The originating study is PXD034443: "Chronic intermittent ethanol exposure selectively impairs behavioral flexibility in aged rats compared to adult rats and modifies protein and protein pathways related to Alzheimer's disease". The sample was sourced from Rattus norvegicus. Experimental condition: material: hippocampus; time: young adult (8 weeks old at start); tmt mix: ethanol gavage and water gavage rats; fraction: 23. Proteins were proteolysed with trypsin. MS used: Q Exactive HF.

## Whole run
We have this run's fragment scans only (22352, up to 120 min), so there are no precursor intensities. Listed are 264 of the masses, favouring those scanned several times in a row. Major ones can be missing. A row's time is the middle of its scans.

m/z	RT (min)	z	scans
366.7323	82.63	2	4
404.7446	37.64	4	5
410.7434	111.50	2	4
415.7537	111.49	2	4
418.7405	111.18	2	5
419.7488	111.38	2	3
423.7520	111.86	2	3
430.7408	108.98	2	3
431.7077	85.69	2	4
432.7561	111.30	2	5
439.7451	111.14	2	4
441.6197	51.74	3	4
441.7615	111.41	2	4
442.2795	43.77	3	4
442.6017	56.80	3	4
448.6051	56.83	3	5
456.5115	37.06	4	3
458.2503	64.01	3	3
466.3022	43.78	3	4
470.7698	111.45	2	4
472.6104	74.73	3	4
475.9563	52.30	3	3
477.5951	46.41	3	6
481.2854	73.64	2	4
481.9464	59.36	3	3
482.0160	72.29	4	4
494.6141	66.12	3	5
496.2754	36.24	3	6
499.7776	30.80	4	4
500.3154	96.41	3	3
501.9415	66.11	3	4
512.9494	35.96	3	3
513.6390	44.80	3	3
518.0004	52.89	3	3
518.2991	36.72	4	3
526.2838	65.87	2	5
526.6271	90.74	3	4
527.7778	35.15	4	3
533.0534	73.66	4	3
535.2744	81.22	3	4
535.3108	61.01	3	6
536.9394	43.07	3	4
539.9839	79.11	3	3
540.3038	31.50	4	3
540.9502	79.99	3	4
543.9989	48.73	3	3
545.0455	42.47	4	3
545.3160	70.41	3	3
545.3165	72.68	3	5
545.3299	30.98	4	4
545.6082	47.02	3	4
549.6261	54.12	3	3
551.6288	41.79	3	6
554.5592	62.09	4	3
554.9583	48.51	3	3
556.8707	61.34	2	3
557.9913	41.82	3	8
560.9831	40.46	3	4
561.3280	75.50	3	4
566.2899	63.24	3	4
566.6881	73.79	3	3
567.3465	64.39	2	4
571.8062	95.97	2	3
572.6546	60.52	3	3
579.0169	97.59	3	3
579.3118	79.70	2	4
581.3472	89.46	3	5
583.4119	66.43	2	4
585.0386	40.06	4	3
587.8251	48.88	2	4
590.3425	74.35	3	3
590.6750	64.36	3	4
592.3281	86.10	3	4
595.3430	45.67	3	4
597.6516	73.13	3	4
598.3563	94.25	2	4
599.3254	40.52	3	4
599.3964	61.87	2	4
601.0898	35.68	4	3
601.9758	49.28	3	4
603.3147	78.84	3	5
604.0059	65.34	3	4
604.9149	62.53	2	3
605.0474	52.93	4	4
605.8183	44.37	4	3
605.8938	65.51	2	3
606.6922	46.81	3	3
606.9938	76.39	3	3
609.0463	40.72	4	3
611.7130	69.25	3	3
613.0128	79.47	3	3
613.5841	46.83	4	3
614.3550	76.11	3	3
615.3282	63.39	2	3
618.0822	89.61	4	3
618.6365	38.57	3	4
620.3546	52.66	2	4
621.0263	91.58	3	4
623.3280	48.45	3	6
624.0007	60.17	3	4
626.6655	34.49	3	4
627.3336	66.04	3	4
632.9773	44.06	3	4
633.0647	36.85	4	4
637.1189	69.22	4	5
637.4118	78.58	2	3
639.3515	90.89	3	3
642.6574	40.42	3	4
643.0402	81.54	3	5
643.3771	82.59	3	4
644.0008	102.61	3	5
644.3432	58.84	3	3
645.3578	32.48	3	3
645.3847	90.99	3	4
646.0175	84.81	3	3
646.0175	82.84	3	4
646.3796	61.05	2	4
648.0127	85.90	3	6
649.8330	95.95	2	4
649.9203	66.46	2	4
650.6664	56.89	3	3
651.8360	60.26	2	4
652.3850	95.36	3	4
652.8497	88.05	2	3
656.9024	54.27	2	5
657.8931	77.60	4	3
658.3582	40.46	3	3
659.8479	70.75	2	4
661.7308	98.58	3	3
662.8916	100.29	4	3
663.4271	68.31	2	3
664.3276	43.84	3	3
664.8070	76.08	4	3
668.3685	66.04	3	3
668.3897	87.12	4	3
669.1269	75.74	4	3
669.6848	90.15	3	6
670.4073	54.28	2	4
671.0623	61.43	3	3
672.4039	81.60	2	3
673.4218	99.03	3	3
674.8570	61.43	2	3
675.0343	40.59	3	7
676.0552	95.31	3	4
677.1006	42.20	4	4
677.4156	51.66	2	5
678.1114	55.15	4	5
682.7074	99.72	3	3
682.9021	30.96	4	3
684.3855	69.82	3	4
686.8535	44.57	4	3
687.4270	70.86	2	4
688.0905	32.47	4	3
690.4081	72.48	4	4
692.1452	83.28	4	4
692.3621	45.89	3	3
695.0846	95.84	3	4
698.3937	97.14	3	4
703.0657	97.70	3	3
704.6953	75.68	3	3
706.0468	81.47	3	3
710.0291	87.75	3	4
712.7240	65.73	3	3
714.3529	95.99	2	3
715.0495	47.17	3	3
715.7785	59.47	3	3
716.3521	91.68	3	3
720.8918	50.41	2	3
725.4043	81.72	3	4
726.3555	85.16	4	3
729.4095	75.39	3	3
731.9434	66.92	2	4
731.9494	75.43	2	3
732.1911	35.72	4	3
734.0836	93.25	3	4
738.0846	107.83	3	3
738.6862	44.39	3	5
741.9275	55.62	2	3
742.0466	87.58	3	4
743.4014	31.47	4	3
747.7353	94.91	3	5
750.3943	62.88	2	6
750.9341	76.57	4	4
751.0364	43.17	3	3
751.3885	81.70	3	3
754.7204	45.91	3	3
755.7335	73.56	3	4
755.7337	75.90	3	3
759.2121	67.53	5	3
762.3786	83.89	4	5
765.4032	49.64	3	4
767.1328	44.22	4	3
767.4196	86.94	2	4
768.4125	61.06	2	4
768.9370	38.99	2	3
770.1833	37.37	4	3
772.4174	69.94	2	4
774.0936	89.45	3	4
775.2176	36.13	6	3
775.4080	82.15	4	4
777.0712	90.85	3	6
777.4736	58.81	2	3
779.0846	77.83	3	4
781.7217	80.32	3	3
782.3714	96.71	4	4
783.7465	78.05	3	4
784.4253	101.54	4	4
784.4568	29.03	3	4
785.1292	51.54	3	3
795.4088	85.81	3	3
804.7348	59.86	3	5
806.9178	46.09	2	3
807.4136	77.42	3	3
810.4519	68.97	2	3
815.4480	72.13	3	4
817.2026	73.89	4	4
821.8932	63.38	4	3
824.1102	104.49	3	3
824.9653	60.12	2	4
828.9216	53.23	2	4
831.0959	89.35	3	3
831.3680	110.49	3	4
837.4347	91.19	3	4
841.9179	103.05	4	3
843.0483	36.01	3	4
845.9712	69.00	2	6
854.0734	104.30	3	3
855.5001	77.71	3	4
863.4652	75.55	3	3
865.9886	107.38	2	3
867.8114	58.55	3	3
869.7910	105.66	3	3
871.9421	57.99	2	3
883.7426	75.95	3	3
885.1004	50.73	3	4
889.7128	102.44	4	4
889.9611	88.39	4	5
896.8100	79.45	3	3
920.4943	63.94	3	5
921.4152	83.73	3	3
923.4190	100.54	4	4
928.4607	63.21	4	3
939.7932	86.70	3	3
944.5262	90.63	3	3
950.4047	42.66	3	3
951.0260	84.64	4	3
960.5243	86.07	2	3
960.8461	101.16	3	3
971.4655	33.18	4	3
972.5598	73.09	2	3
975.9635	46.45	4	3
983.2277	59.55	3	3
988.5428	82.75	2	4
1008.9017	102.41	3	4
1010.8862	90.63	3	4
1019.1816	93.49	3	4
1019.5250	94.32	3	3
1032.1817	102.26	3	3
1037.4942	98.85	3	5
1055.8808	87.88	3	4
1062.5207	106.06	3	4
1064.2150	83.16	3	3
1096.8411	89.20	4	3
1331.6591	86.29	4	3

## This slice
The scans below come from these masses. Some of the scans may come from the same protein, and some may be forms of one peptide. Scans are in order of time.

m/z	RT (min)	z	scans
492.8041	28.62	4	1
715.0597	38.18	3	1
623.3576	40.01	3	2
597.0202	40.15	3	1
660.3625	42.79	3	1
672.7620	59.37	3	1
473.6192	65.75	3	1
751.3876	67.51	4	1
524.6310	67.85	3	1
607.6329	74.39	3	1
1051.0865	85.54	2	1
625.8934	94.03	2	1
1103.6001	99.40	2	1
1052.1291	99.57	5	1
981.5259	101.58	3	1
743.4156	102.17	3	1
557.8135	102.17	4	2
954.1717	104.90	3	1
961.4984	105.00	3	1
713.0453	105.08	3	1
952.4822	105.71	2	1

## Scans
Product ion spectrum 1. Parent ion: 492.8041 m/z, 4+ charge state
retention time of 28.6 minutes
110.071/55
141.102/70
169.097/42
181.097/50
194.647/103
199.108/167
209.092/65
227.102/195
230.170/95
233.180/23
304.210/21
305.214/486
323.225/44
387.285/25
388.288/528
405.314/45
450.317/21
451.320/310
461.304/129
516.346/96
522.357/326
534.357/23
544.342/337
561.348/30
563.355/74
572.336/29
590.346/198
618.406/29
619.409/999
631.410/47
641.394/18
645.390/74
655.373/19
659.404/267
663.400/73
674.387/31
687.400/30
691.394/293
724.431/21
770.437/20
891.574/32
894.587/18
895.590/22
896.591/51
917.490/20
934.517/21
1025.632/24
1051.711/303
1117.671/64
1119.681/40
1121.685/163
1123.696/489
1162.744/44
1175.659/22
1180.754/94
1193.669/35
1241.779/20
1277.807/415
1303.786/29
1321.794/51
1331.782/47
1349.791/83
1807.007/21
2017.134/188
Call: EK[TMTpro]EPEK[TMTpro]PAK[TMTpro] 99%
Source protein: Small ArfGAP 1 (Smap1, A0ABK0L9X6)
Assigned peaks:
141.102 internal-PA-CO
169.097 internal-PA
199.108 internal-EP-CO
209.092 internal-EP-H2O
227.102 internal-EP
305.214 tag ion
451.320 y1
522.357 y2
534.357 a2
544.342 b2-H2O
619.409 y3
641.394 internal-K[TMTpro]EP-H2O
659.404 internal-K[TMTpro]EP
663.400 a3
691.394 b3
770.437 b4-H2O
917.490 b5
1051.711 y4
1162.744 y5-H2O
1180.754 y5
1277.807 y6
1321.794 a6
1331.782 b6-H2O
1349.791 b6

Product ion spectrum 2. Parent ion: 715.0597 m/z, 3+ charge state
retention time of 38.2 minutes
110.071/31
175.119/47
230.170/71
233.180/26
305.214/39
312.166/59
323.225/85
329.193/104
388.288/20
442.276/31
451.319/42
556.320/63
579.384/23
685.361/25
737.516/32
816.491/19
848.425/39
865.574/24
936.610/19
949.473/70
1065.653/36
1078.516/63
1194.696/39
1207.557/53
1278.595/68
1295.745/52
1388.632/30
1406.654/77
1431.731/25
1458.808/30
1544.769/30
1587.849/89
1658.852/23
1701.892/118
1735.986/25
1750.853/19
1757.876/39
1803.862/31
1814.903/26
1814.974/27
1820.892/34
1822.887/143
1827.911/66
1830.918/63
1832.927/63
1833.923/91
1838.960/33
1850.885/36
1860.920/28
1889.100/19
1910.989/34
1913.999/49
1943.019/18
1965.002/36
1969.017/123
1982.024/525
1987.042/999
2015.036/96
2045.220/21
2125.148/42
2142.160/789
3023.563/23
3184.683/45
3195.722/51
Call: [TMTpro]-K[TMTpro]QAEETYENIPGR 99%
Source protein: Importin 5 (Ipo5, A0ABK0LAL4)
Assigned peaks:
175.119 y1
305.214 tag ion
312.166 y3-NH3
329.193 y3
442.276 y4
556.320 y5
685.361 y6
737.516 b1
848.425 y7
865.574 b2
936.610 b3
949.473 y8
1065.653 b4
1078.516 y9
1194.696 b5
1207.557 y10
1278.595 y11
1295.745 b6
1388.632 y12-H2O
1406.654 y12
1458.808 b7
1587.849 b8
1701.892 b9
1814.974 b10

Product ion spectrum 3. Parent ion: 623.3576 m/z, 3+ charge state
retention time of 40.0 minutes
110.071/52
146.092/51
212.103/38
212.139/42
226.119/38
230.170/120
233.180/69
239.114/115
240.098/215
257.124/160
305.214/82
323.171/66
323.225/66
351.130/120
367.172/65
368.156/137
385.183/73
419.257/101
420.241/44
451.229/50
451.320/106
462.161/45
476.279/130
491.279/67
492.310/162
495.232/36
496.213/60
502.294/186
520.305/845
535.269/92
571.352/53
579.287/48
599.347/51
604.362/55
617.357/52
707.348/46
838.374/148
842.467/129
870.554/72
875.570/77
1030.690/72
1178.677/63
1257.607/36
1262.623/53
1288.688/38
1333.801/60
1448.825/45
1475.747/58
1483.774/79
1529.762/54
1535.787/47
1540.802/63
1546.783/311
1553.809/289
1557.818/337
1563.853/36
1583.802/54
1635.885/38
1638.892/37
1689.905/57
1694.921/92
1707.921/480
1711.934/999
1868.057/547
Call: [TMTpro]-DDSTDFK[TMTpro]K[TMTpro] 90%
Source protein: Protein phosphatase 1 regulatory subunit 12A (Ppp1r12a, Q10728)
Assigned peaks:
305.214 tag ion
420.241 b1
451.320 y1
535.269 b2
617.357 precursor-H2O+++
838.374 b5
1030.690 y3
1333.801 y6
1448.825 y7
1868.057 precursor

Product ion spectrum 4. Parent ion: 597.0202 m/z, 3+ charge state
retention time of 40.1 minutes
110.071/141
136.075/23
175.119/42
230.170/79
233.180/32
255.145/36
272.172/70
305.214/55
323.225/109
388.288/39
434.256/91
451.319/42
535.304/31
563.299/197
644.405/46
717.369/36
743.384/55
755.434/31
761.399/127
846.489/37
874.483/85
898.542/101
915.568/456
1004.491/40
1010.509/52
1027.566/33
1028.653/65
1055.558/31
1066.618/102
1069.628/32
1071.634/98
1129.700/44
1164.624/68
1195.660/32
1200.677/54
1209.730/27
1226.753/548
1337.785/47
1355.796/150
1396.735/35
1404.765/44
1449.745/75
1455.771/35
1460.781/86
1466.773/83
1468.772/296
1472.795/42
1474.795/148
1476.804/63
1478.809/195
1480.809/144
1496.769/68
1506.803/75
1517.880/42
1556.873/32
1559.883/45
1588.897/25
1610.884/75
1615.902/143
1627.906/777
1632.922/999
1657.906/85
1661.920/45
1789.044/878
Call: [TMTpro]-EEPTLPNK[TMTpro]PR 99%
Source protein: Sodium/potassium/calcium exchanger 2 (Slc24a2, O54701)
Assigned peaks:
175.119 y1
255.145 y2-NH3
272.172 y2
305.214 tag ion
434.256 b1
535.304 a2
563.299 b2
644.405 internal-PNK[TMTpro]
743.384 b4-H2O
761.399 b4
846.489 a5
874.483 b5
898.542 y5-NH3
915.568 y5
1028.653 y6
1129.700 y7
1209.730 y8-NH3
1226.753 y8
1337.785 y9-H2O
1355.796 y9
1517.880 b8
1789.044 precursor

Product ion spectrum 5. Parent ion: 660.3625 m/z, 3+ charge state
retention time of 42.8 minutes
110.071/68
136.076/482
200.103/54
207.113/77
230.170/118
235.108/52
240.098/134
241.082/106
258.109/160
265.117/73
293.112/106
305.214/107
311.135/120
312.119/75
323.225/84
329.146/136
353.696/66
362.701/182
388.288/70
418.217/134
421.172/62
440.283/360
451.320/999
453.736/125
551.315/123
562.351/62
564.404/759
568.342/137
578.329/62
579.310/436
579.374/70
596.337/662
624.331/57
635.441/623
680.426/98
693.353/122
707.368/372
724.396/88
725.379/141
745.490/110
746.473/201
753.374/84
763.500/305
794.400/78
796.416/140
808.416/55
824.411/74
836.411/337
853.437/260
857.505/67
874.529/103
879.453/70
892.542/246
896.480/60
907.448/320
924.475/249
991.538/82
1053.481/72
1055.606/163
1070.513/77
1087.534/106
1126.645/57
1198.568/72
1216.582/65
Call: [TMTpro]-QYQEAYEQALK[TMTpro] 99%
Source protein: Annexin A3 (Anxa3, P14669)
Assigned peaks:
136.076 imm Y
200.103 internal-QA
207.113 internal-AY-CO
235.108 internal-AY
240.098 internal-QE-H2O
258.109 internal-QE
265.117 internal-YE-CO
293.112 internal-YE
305.214 tag ion
311.135 internal-QEA-H2O
329.146 internal-QEA
421.172 internal-YQE
451.320 y1
564.404 y2
568.342 a2
578.329 b2-H2O
579.310 b2-NH3
596.337 b2
635.441 y3
707.368 b3-NH3
724.396 b3
745.490 y4-H2O
746.473 y4-NH3
763.500 y4
836.411 b4-NH3
853.437 b4
874.529 y5-H2O
892.542 y5
896.480 a5
907.448 b5-NH3
924.475 b5
1055.606 y6
1070.513 b6-NH3
1087.534 b6
1126.645 y7
1198.568 b7-H2O
1216.582 b7

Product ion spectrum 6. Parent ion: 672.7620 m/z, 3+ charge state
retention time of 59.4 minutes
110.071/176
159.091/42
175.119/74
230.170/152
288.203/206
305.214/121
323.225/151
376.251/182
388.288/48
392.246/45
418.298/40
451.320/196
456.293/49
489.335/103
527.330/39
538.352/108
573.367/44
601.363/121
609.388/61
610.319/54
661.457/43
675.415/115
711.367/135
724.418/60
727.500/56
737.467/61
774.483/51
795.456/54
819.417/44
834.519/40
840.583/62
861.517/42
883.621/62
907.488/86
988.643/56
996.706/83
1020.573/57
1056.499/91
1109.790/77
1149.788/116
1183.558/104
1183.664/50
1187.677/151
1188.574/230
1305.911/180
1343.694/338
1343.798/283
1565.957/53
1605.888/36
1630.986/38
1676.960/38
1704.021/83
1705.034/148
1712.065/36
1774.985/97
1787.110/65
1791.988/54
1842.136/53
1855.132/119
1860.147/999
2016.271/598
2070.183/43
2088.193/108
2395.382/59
Call: [TMTpro]-SMSTPVILK[TMTpro]K[TMTpro] 90%
Source protein: Acyl-CoA thioesterase 9 (Acot9, F7ETS0)
Assigned peaks:
305.214 tag ion
392.246 b1
451.320 y1
610.319 b3
711.367 b4
774.483 b9-H2O++
883.621 y2
907.488 b6
996.706 y3
1020.573 b7
1109.790 y4
1305.911 y6
1565.957 b9
2016.271 precursor

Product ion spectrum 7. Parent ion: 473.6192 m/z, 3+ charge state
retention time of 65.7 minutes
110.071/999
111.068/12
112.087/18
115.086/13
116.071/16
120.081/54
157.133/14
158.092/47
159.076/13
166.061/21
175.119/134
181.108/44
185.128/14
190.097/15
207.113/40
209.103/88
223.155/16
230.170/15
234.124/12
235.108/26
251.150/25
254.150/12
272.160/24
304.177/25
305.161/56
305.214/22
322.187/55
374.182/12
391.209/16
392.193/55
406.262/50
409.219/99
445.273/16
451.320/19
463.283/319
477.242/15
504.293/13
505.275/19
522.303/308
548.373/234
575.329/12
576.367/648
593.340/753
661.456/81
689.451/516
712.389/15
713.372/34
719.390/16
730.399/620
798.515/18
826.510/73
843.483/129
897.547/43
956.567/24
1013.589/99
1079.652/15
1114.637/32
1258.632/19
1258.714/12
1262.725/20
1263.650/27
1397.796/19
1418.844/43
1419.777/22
Call: [TMTpro]-TGLLHALSFR 99%
Source protein: Rho GTPase activating protein 23 (Arhgap23, F1M2D4)
Assigned peaks:
110.071 imm H
112.087 imm R-NH3
120.081 imm F
157.133 internal-AL-CO
158.092 y1-NH3
175.119 y1
181.108 internal-HA-CO
185.128 internal-AL
207.113 internal-SF-CO
209.103 internal-HA
223.155 internal-LH-CO
235.108 internal-SF
251.150 internal-LH
254.150 internal-ALS-H2O
272.160 internal-ALS
304.177 y2-H2O
305.161 y2-NH3
305.214 tag ion
322.187 y2
391.209 y3-H2O
392.193 y3-NH3
406.262 b1
409.219 y3
445.273 b2-H2O
463.283 b2
504.293 y4-H2O
505.275 y4-NH3
522.303 y4
548.373 a3
575.329 y5-H2O
576.367 b3
593.340 y5
661.456 a4
689.451 b4
712.389 y6-H2O
713.372 y6-NH3
730.399 y6
798.515 a5
826.510 b5
843.483 y7
897.547 b6
956.567 y8
1013.589 y9
1079.652 b8-H2O
1418.844 precursor

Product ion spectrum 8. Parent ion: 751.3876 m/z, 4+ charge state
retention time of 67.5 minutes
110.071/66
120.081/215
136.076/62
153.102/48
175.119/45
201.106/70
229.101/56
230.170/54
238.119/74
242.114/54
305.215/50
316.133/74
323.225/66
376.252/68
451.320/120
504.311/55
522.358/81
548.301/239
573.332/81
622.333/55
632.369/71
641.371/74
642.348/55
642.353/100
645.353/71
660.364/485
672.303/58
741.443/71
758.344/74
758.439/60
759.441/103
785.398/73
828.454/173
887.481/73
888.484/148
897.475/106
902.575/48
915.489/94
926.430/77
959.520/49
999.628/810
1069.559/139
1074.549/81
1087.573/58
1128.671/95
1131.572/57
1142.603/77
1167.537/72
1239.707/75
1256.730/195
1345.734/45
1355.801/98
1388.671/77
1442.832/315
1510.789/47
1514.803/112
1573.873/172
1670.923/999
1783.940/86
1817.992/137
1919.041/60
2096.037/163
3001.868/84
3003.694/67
Call: [TMTpro]-AQS[Phospho]SPASATFPMSVQEPPTK[TMTpro]PR 55%; [TMTpro]-AQSS[Phospho]PASATFPMSVQEPPTK[TMTpro]PR 40%
The site of the modification is ambiguous.
Source protein: Histone deacetylase 4 (Hdac4, Q99P99)
Assigned peaks (first sequence):
120.081 imm F
175.119 y1
201.106 internal-PM-CO
229.101 internal-PM
305.215 tag ion
316.133 internal-PMS
376.252 b1
504.311 b2
573.332 b3-H3PO4
660.364 b4-H3PO4
672.303 internal-PMSVQE
758.344 b4
828.454 b6-H3PO4
902.575 y5
915.489 b7-H3PO4
926.430 b6
999.628 y6
1087.573 b9-H3PO4
1128.671 y7
1167.537 b9-H2O
1239.707 y8-NH3
1256.730 y8
1355.801 y9
1442.832 y10
1573.873 y11
1670.923 y12
1817.992 y13
1919.041 y14

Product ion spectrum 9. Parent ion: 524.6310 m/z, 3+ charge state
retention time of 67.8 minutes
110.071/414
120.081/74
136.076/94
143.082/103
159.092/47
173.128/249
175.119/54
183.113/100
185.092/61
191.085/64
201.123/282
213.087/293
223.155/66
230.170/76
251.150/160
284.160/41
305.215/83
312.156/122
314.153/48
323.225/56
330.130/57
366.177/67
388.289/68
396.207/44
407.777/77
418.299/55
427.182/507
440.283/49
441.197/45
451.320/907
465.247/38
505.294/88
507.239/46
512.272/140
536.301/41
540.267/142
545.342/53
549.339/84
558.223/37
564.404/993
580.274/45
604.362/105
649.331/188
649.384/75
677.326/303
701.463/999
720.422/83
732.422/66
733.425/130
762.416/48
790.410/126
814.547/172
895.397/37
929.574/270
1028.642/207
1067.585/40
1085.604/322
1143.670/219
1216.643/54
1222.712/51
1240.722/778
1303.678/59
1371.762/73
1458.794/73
Call: ISMPDVDLHIK[TMTpro] 50%; ISMPDVDLHLK[TMTpro] 50%
The sequence fits with Ile and with Leu.
Source protein: AHNAK nucleoprotein (Ahnak, A0ABK0LFP9)
Assigned peaks (first sequence):
110.071 imm H
173.128 a2
183.113 b2-H2O
185.092 internal-PD-CO
201.123 b2
213.087 internal-PD
223.155 internal-LH-CO
251.150 internal-LH
305.215 tag ion
312.156 internal-PDV
314.153 b3-H2O
330.130 internal-DVD
366.177 internal-DLH
407.777 y4++
427.182 internal-PDVD
451.320 y1
465.247 internal-VDLH
540.267 internal-PDVDL
564.404 y2
677.326 internal-PDVDLH
701.463 y3
814.547 y4
929.574 y5
1028.642 y6
1143.670 y7
1222.712 y8-H2O
1240.722 y8
1371.762 y9
1458.794 y10

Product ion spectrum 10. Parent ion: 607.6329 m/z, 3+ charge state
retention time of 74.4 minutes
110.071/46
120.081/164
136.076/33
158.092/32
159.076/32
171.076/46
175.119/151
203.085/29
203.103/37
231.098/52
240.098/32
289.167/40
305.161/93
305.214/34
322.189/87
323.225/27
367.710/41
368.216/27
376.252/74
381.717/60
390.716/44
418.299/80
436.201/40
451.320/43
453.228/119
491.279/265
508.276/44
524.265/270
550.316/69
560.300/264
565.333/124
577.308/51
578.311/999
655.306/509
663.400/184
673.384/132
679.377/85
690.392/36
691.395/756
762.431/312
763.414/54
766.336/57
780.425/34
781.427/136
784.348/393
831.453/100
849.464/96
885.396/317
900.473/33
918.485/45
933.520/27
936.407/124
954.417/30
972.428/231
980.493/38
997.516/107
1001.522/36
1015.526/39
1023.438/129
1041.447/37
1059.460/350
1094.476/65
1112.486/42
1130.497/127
Call: [TMTpro]-ADSLASSTEMAMFR 99%
Source protein: Leucine-rich repeat-containing protein 7 (Lrrc7, P70587)
Assigned peaks:
120.081 imm F
158.092 y1-NH3
159.076 internal-AS
175.119 y1
203.085 internal-MA
203.103 internal-TE-CO
231.098 internal-TE
305.161 y2-NH3
305.214 tag ion
322.189 y2
376.252 b1
436.201 y3-NH3
453.228 y3
491.279 b2
524.265 y4
550.316 a3
560.300 b3-H2O
578.311 b3
655.306 y5
663.400 a4
673.384 b4-H2O
691.395 b4
762.431 b5
766.336 y6-H2O
784.348 y6
831.453 b6-H2O
849.464 b6
885.396 y7
918.485 b7-H2O
954.417 y8-H2O
972.428 y8
1041.447 y9-H2O
1059.460 y9
1112.486 y10-H2O
1130.497 y10

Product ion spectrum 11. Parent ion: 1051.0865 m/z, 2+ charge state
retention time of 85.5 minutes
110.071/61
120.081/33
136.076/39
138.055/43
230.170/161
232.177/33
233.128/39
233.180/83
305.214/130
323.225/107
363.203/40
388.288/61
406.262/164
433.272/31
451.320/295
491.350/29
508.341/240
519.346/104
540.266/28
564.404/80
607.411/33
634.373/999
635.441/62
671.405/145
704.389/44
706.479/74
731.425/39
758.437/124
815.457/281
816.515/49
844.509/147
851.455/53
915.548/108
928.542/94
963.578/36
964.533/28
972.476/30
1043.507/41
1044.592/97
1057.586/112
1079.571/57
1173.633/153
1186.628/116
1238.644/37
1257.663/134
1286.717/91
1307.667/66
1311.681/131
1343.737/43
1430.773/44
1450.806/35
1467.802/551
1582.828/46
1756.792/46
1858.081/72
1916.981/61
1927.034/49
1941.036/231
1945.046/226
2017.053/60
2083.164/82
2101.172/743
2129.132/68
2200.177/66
Call: [TMTpro]-TLDPLAEELGSYGK[TMTpro] 99%
Source protein: Sodium/potassium/calcium exchanger 2 (Slc24a2, O54701)
Assigned peaks:
136.076 imm Y
305.214 tag ion
406.262 b1
451.320 y1
491.350 a2
508.341 y2
519.346 b2
540.266 internal-PLAEE
634.373 b3
671.405 y3
731.425 b4
758.437 y4
815.457 y5
816.515 a5
844.509 b5
915.548 b6
928.542 y6
1044.592 b7
1057.586 y7
1173.633 b8
1186.628 y8
1257.663 y9
1286.717 b9
1343.737 b10
1430.773 b11
1467.802 y11
1582.828 y12
2101.172 precursor

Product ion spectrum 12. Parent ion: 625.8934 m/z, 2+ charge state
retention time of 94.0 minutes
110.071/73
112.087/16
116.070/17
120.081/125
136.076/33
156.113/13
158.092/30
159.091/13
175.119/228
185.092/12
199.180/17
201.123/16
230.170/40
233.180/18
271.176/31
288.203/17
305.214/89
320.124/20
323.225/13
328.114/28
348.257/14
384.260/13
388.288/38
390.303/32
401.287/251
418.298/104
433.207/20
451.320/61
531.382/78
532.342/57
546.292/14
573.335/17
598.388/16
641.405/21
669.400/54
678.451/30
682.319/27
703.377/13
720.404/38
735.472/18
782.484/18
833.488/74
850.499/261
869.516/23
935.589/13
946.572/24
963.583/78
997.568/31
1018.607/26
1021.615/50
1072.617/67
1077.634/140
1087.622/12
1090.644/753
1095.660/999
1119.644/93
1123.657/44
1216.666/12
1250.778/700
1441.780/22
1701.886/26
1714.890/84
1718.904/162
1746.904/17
Call: [TMTpro]-LLFGDLLR 99%
Source protein: Cytoplasmic dynein 2 heavy chain 1 (Dync2h1, Q9JJ79)
Assigned peaks:
112.087 imm R-NH3
120.081 imm F
158.092 y1-NH3
175.119 y1
271.176 y2-NH3
288.203 y2
305.214 tag ion
320.124 internal-FGD
384.260 y3-NH3
390.303 a1
401.287 y3
418.298 b1
433.207 internal-LFGD
531.382 b2
573.335 y5
678.451 b3
703.377 y6-NH3
720.404 y6
735.472 b4
833.488 y7
850.499 b5
935.589 a6
963.583 b6
1250.778 precursor

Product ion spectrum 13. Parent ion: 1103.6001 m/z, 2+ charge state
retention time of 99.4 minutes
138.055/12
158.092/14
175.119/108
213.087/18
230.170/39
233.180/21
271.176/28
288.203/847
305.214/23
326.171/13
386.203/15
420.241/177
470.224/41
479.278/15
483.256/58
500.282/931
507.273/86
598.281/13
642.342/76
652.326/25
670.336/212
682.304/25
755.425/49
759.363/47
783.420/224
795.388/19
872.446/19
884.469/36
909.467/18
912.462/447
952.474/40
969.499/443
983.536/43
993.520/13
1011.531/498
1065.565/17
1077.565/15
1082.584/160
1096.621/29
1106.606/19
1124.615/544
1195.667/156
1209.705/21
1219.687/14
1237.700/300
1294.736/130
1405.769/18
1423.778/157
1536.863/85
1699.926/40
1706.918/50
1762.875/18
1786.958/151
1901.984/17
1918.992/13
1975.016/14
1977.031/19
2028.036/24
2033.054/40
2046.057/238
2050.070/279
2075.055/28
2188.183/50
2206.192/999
Call: [TMTpro]-DSYIEVLLPLGSDPDLR 99%
Source protein: Acyl-CoA thioesterase 9 (Acot9, F7ETS0)
Assigned peaks:
158.092 y1-NH3
175.119 y1
213.087 internal-DP
271.176 y2-NH3
288.203 y2
305.214 tag ion
326.171 internal-PDL
386.203 y3-NH3
420.241 b1
470.224 internal-PLGSD
479.278 a2
483.256 y4-NH3
500.282 y4
507.273 b2
598.281 y5-NH3
642.342 a3
652.326 b3-H2O
670.336 b3
755.425 a4
759.363 y7
783.420 b4
872.446 y8
884.469 a5
912.462 b5
952.474 y9-NH3
969.499 y9
983.536 a6
993.520 b6-H2O
1011.531 b6
1065.565 y10-NH3
1082.584 y10
1096.621 a7
1106.606 b7-H2O
1124.615 b7
1195.667 y11
1209.705 a8
1219.687 b8-H2O
1237.700 b8
1294.736 y12
1405.769 y13-H2O
1423.778 y13
1536.863 y14
1699.926 y15
1706.918 b13
1786.958 y16
1918.992 b15
2206.192 precursor

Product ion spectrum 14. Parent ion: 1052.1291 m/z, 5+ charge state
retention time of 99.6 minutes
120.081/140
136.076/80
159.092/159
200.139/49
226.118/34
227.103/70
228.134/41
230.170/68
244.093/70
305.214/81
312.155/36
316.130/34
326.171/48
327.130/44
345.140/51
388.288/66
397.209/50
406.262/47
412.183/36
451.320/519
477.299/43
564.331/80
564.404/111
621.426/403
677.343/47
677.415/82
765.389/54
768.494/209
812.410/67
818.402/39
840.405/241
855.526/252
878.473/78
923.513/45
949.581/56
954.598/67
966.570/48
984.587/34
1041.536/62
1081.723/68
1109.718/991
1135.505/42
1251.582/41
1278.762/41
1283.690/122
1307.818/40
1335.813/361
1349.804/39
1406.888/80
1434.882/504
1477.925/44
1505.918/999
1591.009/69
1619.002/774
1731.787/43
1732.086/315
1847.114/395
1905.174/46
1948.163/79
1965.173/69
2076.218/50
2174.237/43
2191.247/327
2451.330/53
Call: [TMTpro]-TASIK[TMTpro]PEVALLDTQDMENMSDDDGWEFVNLGDQQSFGIK[TMTpro] 99%
Source protein: Importin 5 (Ipo5, A0ABK0LAL4)
Assigned peaks:
120.081 imm F
159.092 imm W
200.139 internal-NL-CO
227.103 internal-PE
228.134 internal-NL
244.093 internal-QD
305.214 tag ion
316.130 internal-WE
326.171 internal-PEV
327.130 internal-DTQ-H2O
345.140 internal-DTQ
397.209 internal-PEVA
406.262 b1
451.320 y1
477.299 b2
564.331 b3
564.404 y2
621.426 y3
677.415 b4
768.494 y4
855.526 y5
1081.723 a5
1109.718 b5
1283.690 y9
1307.818 a7
1335.813 b7
1406.888 a8
1434.882 b8
1477.925 a9
1505.918 b9
1591.009 a10
1619.002 b10
1732.086 b11
1847.114 b12
1948.163 b13
2076.218 b14
2174.237 b15-NH3
2191.247 b15
2451.330 b17

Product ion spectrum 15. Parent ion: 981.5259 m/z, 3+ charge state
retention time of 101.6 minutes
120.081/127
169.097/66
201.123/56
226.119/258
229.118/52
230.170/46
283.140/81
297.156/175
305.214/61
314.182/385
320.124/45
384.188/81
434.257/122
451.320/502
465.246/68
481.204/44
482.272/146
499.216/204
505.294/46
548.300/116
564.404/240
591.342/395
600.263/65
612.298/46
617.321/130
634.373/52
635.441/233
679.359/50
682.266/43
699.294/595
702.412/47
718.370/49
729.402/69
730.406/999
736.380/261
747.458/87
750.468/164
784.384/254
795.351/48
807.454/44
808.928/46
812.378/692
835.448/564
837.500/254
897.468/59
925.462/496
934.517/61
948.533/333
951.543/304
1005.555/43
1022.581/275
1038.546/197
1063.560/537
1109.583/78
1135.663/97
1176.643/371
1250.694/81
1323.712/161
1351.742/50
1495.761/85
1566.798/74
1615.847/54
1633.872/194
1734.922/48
Call: [TMTpro]-ENC[Trioxidation]LILAVTPANTDLANSDALK[TMTpro] 90%
Source protein: Dynamin-3 (Dnm3, Q08877)
Assigned peaks:
169.097 internal-PA
201.123 internal-VT
229.118 internal-DL
283.140 internal-PAN
305.214 tag ion
384.188 internal-TPAN
434.257 b1
451.320 y1
499.216 internal-PANTD
548.300 b2
564.404 y2
612.298 internal-PANTDL
635.441 y3
682.266 b3-NH3
699.294 b3
750.468 y4
784.384 a4
795.351 b4-NH3
808.928 y13-NH3++
812.378 b4
837.500 y5
897.468 a5
925.462 b5
934.517 y6-NH3
951.543 y6
1005.555 y7-NH3
1022.581 y7
1038.546 b6
1109.583 b7
1135.663 y8
1250.694 y9
1351.742 y10
1615.847 y13-H2O
1633.872 y13
1734.922 y14

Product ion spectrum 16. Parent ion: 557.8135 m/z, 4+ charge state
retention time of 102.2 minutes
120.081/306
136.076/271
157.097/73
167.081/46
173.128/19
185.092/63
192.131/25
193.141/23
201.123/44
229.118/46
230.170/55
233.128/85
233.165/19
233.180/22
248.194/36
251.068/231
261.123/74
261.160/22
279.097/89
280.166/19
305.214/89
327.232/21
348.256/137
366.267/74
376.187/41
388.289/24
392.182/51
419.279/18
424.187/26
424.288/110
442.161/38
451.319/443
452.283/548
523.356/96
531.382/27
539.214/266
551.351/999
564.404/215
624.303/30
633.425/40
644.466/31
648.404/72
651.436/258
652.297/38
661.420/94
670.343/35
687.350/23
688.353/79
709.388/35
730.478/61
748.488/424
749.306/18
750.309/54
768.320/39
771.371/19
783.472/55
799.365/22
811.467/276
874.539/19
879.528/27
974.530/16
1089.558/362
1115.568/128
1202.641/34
Call: [TMTpro]-FVPYYDLFMPSLK[TMTpro] 99%
Source protein: Importin 5 (Ipo5, A0ABK0LAL4)
Assigned peaks:
120.081 imm F
136.076 imm Y
157.097 internal-PS-CO
167.081 internal-PS-H2O
173.128 internal-SL-CO
185.092 internal-PS
201.123 internal-SL
229.118 internal-DL
233.128 internal-PY-CO
233.165 internal-LF-CO
261.123 internal-PY
261.160 internal-LF
279.097 internal-YD
305.214 tag ion
376.187 internal-DLF
392.182 internal-YDL
424.187 internal-PYY
424.288 a1
442.161 internal-YYD
451.319 y1
452.283 b1
523.356 a2
539.214 internal-PYYD
551.351 b2
564.404 y2
633.425 y3-H2O
648.404 b3
651.436 y3
652.297 internal-PYYDL
709.388 y9++
730.478 y4-H2O
748.488 y4
783.472 a4
799.365 internal-PYYDLF
811.467 b4
879.528 y5
974.530 b5
1089.558 b6
1202.641 b7

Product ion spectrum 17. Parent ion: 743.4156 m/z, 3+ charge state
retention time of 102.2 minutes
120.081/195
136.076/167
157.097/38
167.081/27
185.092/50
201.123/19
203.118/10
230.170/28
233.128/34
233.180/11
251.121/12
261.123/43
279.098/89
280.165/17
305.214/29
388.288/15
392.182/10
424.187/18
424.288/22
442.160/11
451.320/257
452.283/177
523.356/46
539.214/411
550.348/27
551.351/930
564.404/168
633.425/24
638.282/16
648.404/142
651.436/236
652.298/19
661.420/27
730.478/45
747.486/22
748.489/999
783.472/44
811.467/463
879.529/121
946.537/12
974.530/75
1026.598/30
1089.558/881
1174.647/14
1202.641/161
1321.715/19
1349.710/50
The same neutral mass as scan 16, at another charge and at about the same time. Shared peaks include that scan's b5, b6, b7, y1, y2, y3, y4 and y5.
Call: [TMTpro]-FVPYYDLFMPSLK[TMTpro] 99%
Source protein: Importin 5 (Ipo5, A0ABK0LAL4)
Assigned peaks:
120.081 imm F
136.076 imm Y
157.097 internal-PS-CO
167.081 internal-PS-H2O
185.092 internal-PS
201.123 internal-SL
233.128 internal-PY-CO
261.123 internal-PY
279.098 internal-YD
305.214 tag ion
392.182 internal-YDL
424.187 internal-PYY
424.288 a1
442.160 internal-YYD
451.320 y1
452.283 b1
523.356 a2
539.214 internal-PYYD
551.351 b2
564.404 y2
633.425 y3-H2O
648.404 b3
651.436 y3
652.298 internal-PYYDL
730.478 y4-H2O
748.489 y4
783.472 a4
811.467 b4
879.529 y5
946.537 a5
974.530 b5
1026.598 y6
1089.558 b6
1174.647 a7
1202.641 b7
1321.715 a8
1349.710 b8

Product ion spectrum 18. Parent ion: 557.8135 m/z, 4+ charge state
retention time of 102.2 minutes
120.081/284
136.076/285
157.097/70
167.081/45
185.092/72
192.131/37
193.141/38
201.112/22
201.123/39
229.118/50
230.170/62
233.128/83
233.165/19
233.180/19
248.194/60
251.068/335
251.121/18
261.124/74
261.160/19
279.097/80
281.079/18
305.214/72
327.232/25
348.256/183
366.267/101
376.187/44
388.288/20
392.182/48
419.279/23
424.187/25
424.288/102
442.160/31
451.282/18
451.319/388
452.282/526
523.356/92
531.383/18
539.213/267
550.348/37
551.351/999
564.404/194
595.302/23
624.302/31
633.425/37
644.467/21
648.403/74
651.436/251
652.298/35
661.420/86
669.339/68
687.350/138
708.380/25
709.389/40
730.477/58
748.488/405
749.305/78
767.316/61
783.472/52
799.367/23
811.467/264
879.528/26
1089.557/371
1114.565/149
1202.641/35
The same precursor as scan 16 and at about the same time. Recurring here: that scan's b6, b7, y1, y2, y3, y4, y5 and y9++.
Call: [TMTpro]-FVPYYDLFMPSLK[TMTpro] 99%
Source protein: Importin 5 (Ipo5, A0ABK0LAL4)
Assigned peaks:
120.081 imm F
136.076 imm Y
157.097 internal-PS-CO
167.081 internal-PS-H2O
185.092 internal-PS
201.123 internal-SL
229.118 internal-DL
233.128 internal-PY-CO
233.165 internal-LF-CO
261.124 internal-PY
261.160 internal-LF
279.097 internal-YD
305.214 tag ion
376.187 internal-DLF
392.182 internal-YDL
424.187 internal-PYY
424.288 a1
442.160 internal-YYD
451.319 y1
452.282 b1
523.356 a2
539.213 internal-PYYD
551.351 b2
564.404 y2
633.425 y3-H2O
648.403 b3
651.436 y3
652.298 internal-PYYDL
709.389 y9++
730.477 y4-H2O
748.488 y4
783.472 a4
799.367 internal-PYYDLF
811.467 b4
879.528 y5
1089.557 b6
1202.641 b7

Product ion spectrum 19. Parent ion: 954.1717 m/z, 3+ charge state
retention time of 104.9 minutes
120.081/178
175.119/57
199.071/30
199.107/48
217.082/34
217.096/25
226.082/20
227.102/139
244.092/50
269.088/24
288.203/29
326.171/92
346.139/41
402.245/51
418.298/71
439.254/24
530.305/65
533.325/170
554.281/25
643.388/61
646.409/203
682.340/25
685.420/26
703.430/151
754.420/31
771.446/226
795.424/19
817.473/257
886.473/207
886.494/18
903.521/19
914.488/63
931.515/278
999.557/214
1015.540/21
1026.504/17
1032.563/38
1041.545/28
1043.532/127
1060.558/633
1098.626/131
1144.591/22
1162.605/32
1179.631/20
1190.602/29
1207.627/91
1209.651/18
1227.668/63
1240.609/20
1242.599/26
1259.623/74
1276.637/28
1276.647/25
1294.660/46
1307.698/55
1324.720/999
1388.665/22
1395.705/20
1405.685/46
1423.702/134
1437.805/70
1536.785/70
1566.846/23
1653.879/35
Call: [TMTpro]-LDLGNNEFSELPEVLDQIQNLR 99%
Source protein: Leucine-rich repeat-containing protein 7 (Lrrc7, P70587)
Assigned peaks:
120.081 imm F
175.119 y1
199.071 internal-SE-H2O
199.107 internal-PE-CO
217.082 internal-SE
226.082 internal-NE-H2O
227.102 internal-PE
244.092 internal-NE
288.203 y2
326.171 internal-PEV
402.245 y3
418.298 b1
439.254 internal-LPEV
530.305 y4
533.325 b2
554.281 internal-PEVLD
643.388 y5
646.409 b3
682.340 internal-PEVLDQ
685.420 b4-H2O
703.430 b4
754.420 y6-NH3
771.446 y6
817.473 b5
886.473 y7
903.521 a6
914.488 b6-NH3
931.515 b6
999.557 y8
1032.563 a7
1043.532 b7-NH3
1060.558 b7
1098.626 y9
1179.631 a8
1190.602 b8-NH3
1207.627 b8
1209.651 y10-H2O
1227.668 y10
1276.647 b9-H2O
1294.660 b9
1307.698 y11-NH3
1324.720 y11
1395.705 a10
1405.685 b10-H2O
1423.702 b10
1437.805 y12
1536.785 b11
1566.846 y13
1653.879 y14

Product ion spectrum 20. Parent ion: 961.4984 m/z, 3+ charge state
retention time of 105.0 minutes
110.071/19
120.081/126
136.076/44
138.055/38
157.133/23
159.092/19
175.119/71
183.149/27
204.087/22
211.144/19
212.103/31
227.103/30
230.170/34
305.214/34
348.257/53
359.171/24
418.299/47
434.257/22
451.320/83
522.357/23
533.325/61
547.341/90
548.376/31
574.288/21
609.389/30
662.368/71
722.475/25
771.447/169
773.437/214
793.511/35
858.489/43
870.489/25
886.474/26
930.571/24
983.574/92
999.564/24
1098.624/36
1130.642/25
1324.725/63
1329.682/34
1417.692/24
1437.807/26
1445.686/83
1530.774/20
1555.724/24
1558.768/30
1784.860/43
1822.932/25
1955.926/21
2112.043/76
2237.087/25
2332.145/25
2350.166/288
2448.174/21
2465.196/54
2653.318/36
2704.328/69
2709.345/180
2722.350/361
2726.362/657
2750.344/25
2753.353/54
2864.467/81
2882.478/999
Against scan 19, the neutral mass is about 21.98 Da heavier. Recurring here: scan 19's b2, y1, y6, y7, y8, y9, y11 and y12. Shifted by that mass: scan 19's b10 to 1445.686, b11 to 1558.768.
Call: [TMTpro]-LDLGNNEFSELPEVLDQIQNLR with a sodium ion in place of a proton (+21.982 Da) (unlocalised) 90%
Source protein: Leucine-rich repeat-containing protein 7 (Lrrc7, P70587)
Assigned peaks:
120.081 imm F
175.119 y1
305.214 tag ion
418.299 b1
533.325 b2
771.447 y6
886.474 y7
999.564 y8
1098.624 y9
1324.725 y11
1417.692 a10
1437.807 y12
1445.686 b10
1530.774 a11
1558.768 b11
1784.860 b13
1822.932 y15
2112.043 b16
2237.087 y19
2332.145 y20-H2O
2350.166 y20
2448.174 y21-NH3
2465.196 y21
2882.478 precursor

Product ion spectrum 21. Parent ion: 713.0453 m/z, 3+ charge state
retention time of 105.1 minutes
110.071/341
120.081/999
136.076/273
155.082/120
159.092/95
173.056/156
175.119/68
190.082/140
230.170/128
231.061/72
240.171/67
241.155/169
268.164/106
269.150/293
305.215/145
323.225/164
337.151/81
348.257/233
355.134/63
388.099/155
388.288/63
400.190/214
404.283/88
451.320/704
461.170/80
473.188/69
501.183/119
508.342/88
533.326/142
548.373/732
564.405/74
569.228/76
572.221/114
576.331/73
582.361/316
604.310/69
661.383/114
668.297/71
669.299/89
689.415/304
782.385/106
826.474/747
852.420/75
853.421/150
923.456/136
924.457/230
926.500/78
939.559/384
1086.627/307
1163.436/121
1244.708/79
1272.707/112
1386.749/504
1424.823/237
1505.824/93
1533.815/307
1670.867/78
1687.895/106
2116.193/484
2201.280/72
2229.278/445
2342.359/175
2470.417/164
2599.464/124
Call: [TMTpro]-EAALHIFWNFPGIFGN 99%
Source protein: Importin 5 (Ipo5, A0ABK0LAL4)
Assigned peaks:
110.071 imm H
120.081 imm F
159.092 imm W
173.056 y2-NH3
190.082 y2
268.164 internal-PGI
305.215 tag ion
337.151 y3
576.331 b3
604.310 y6
689.415 b4
826.474 b5
939.559 b6
1086.627 b7
1244.708 a8
1272.707 b8
1386.749 b9
1505.824 a10
1533.815 b10
1670.867 b12-NH3
1687.895 b12

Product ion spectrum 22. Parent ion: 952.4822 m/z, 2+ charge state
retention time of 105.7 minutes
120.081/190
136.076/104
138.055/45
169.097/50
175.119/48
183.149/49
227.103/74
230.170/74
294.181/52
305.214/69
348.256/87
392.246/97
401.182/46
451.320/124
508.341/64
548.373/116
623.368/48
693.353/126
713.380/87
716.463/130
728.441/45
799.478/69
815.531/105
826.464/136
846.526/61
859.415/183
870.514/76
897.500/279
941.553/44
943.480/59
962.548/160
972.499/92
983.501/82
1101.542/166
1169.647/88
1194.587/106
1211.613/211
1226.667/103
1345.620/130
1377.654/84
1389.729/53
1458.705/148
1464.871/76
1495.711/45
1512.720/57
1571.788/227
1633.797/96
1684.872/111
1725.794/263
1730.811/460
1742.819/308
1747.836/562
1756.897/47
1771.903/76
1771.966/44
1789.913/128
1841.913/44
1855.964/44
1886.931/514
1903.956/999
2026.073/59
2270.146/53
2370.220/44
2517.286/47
Call: [TMTpro]-SWDVETATELLLSN with a sodium ion in place of a proton (+21.982 Da); the site is not settled 90%
Source protein: Ubiquitin-conjugating enzyme E2 K (Ube2k, A0A8I6A356)
Assigned peaks:
305.214 tag ion
392.246 b1
693.353 b3
943.480 precursor-H2O++
983.501 y9
1194.587 b8
1211.613 y11
1345.620 b9
1458.705 b10
1512.720 y13
1571.788 b11
1684.872 b12
1771.903 b13
1903.956 precursor

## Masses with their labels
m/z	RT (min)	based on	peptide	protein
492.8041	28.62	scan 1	EK[TMTpro]EPEK[TMTpro]PAK[TMTpro]	Smap1
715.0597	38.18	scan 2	[TMTpro]-K[TMTpro]QAEETYENIPGR	Ipo5
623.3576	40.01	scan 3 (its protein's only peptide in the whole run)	[TMTpro]-DDSTDFK[TMTpro]K[TMTpro]	Ppp1r12a (rests on one peptide)
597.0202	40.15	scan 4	[TMTpro]-EEPTLPNK[TMTpro]PR	Slc24a2
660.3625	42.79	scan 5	[TMTpro]-QYQEAYEQALK[TMTpro]	Anxa3
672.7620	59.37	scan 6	[TMTpro]-SMSTPVILK[TMTpro]K[TMTpro]	Acot9
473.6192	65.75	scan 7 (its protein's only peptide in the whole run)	[TMTpro]-TGLLHALSFR	Arhgap23 (rests on one peptide)
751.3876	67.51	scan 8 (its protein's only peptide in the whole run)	[TMTpro]-AQS[Phospho]SPASATFPMSVQEPPTK[TMTpro]PR (site uncertain)	Hdac4 (rests on one peptide)
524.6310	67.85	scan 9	ISMPDVDLHIK[TMTpro] (I or L uncertain)	Ahnak
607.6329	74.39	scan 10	[TMTpro]-ADSLASSTEMAMFR	Lrrc7
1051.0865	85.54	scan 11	[TMTpro]-TLDPLAEELGSYGK[TMTpro]	Slc24a2
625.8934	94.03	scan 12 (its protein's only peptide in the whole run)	[TMTpro]-LLFGDLLR	Dync2h1 (rests on one peptide)
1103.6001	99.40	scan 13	[TMTpro]-DSYIEVLLPLGSDPDLR	Acot9
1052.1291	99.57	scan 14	[TMTpro]-TASIK[TMTpro]PEVALLDTQDMENMSDDDGWEFVNLGDQQSFGIK[TMTpro]	Ipo5
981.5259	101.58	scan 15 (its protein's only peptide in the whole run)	[TMTpro]-ENC[Trioxidation]LILAVTPANTDLANSDALK[TMTpro]	Dnm3 (rests on one peptide)
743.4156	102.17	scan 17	[TMTpro]-FVPYYDLFMPSLK[TMTpro]	Ipo5
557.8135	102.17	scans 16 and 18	[TMTpro]-FVPYYDLFMPSLK[TMTpro]	Ipo5
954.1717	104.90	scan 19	[TMTpro]-LDLGNNEFSELPEVLDQIQNLR	Lrrc7
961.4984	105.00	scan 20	[TMTpro]-LDLGNNEFSELPEVLDQIQNLR and a sodium ion in place of a proton (+21.982 Da), position not fixed by the fragments	Lrrc7
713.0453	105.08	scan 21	[TMTpro]-EAALHIFWNFPGIFGN	Ipo5
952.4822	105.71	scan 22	[TMTpro]-SWDVETATELLLSN plus a sodium ion in place of a proton (+21.982 Da), site not determined	Ube2k

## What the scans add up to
- Scans 2, 14, 16, 17, 18 and 21: 4 peptides of Importin 5 (Ipo5, A0ABK0LAL4). These scans cover residues 172-184, 294-309, 672-684 and 778-816 of its 1242 residues.
- Scans 4 and 11: 2 peptides of Sodium/potassium/calcium exchanger 2 (Slc24a2, O54701). These scans cover residues 319-328 and 354-367 of its 670 residues.
- Scans 6 and 13: 2 peptides of Acyl-CoA thioesterase 9 (Acot9, F7ETS0). These scans cover residues 84-100 and 430-439 of its 445 residues.
- Scans 10, 19 and 20: 2 peptides of Leucine-rich repeat-containing protein 7 (Lrrc7, P70587). These scans cover residues 189-210 and 1116-1129 of its 1490 residues.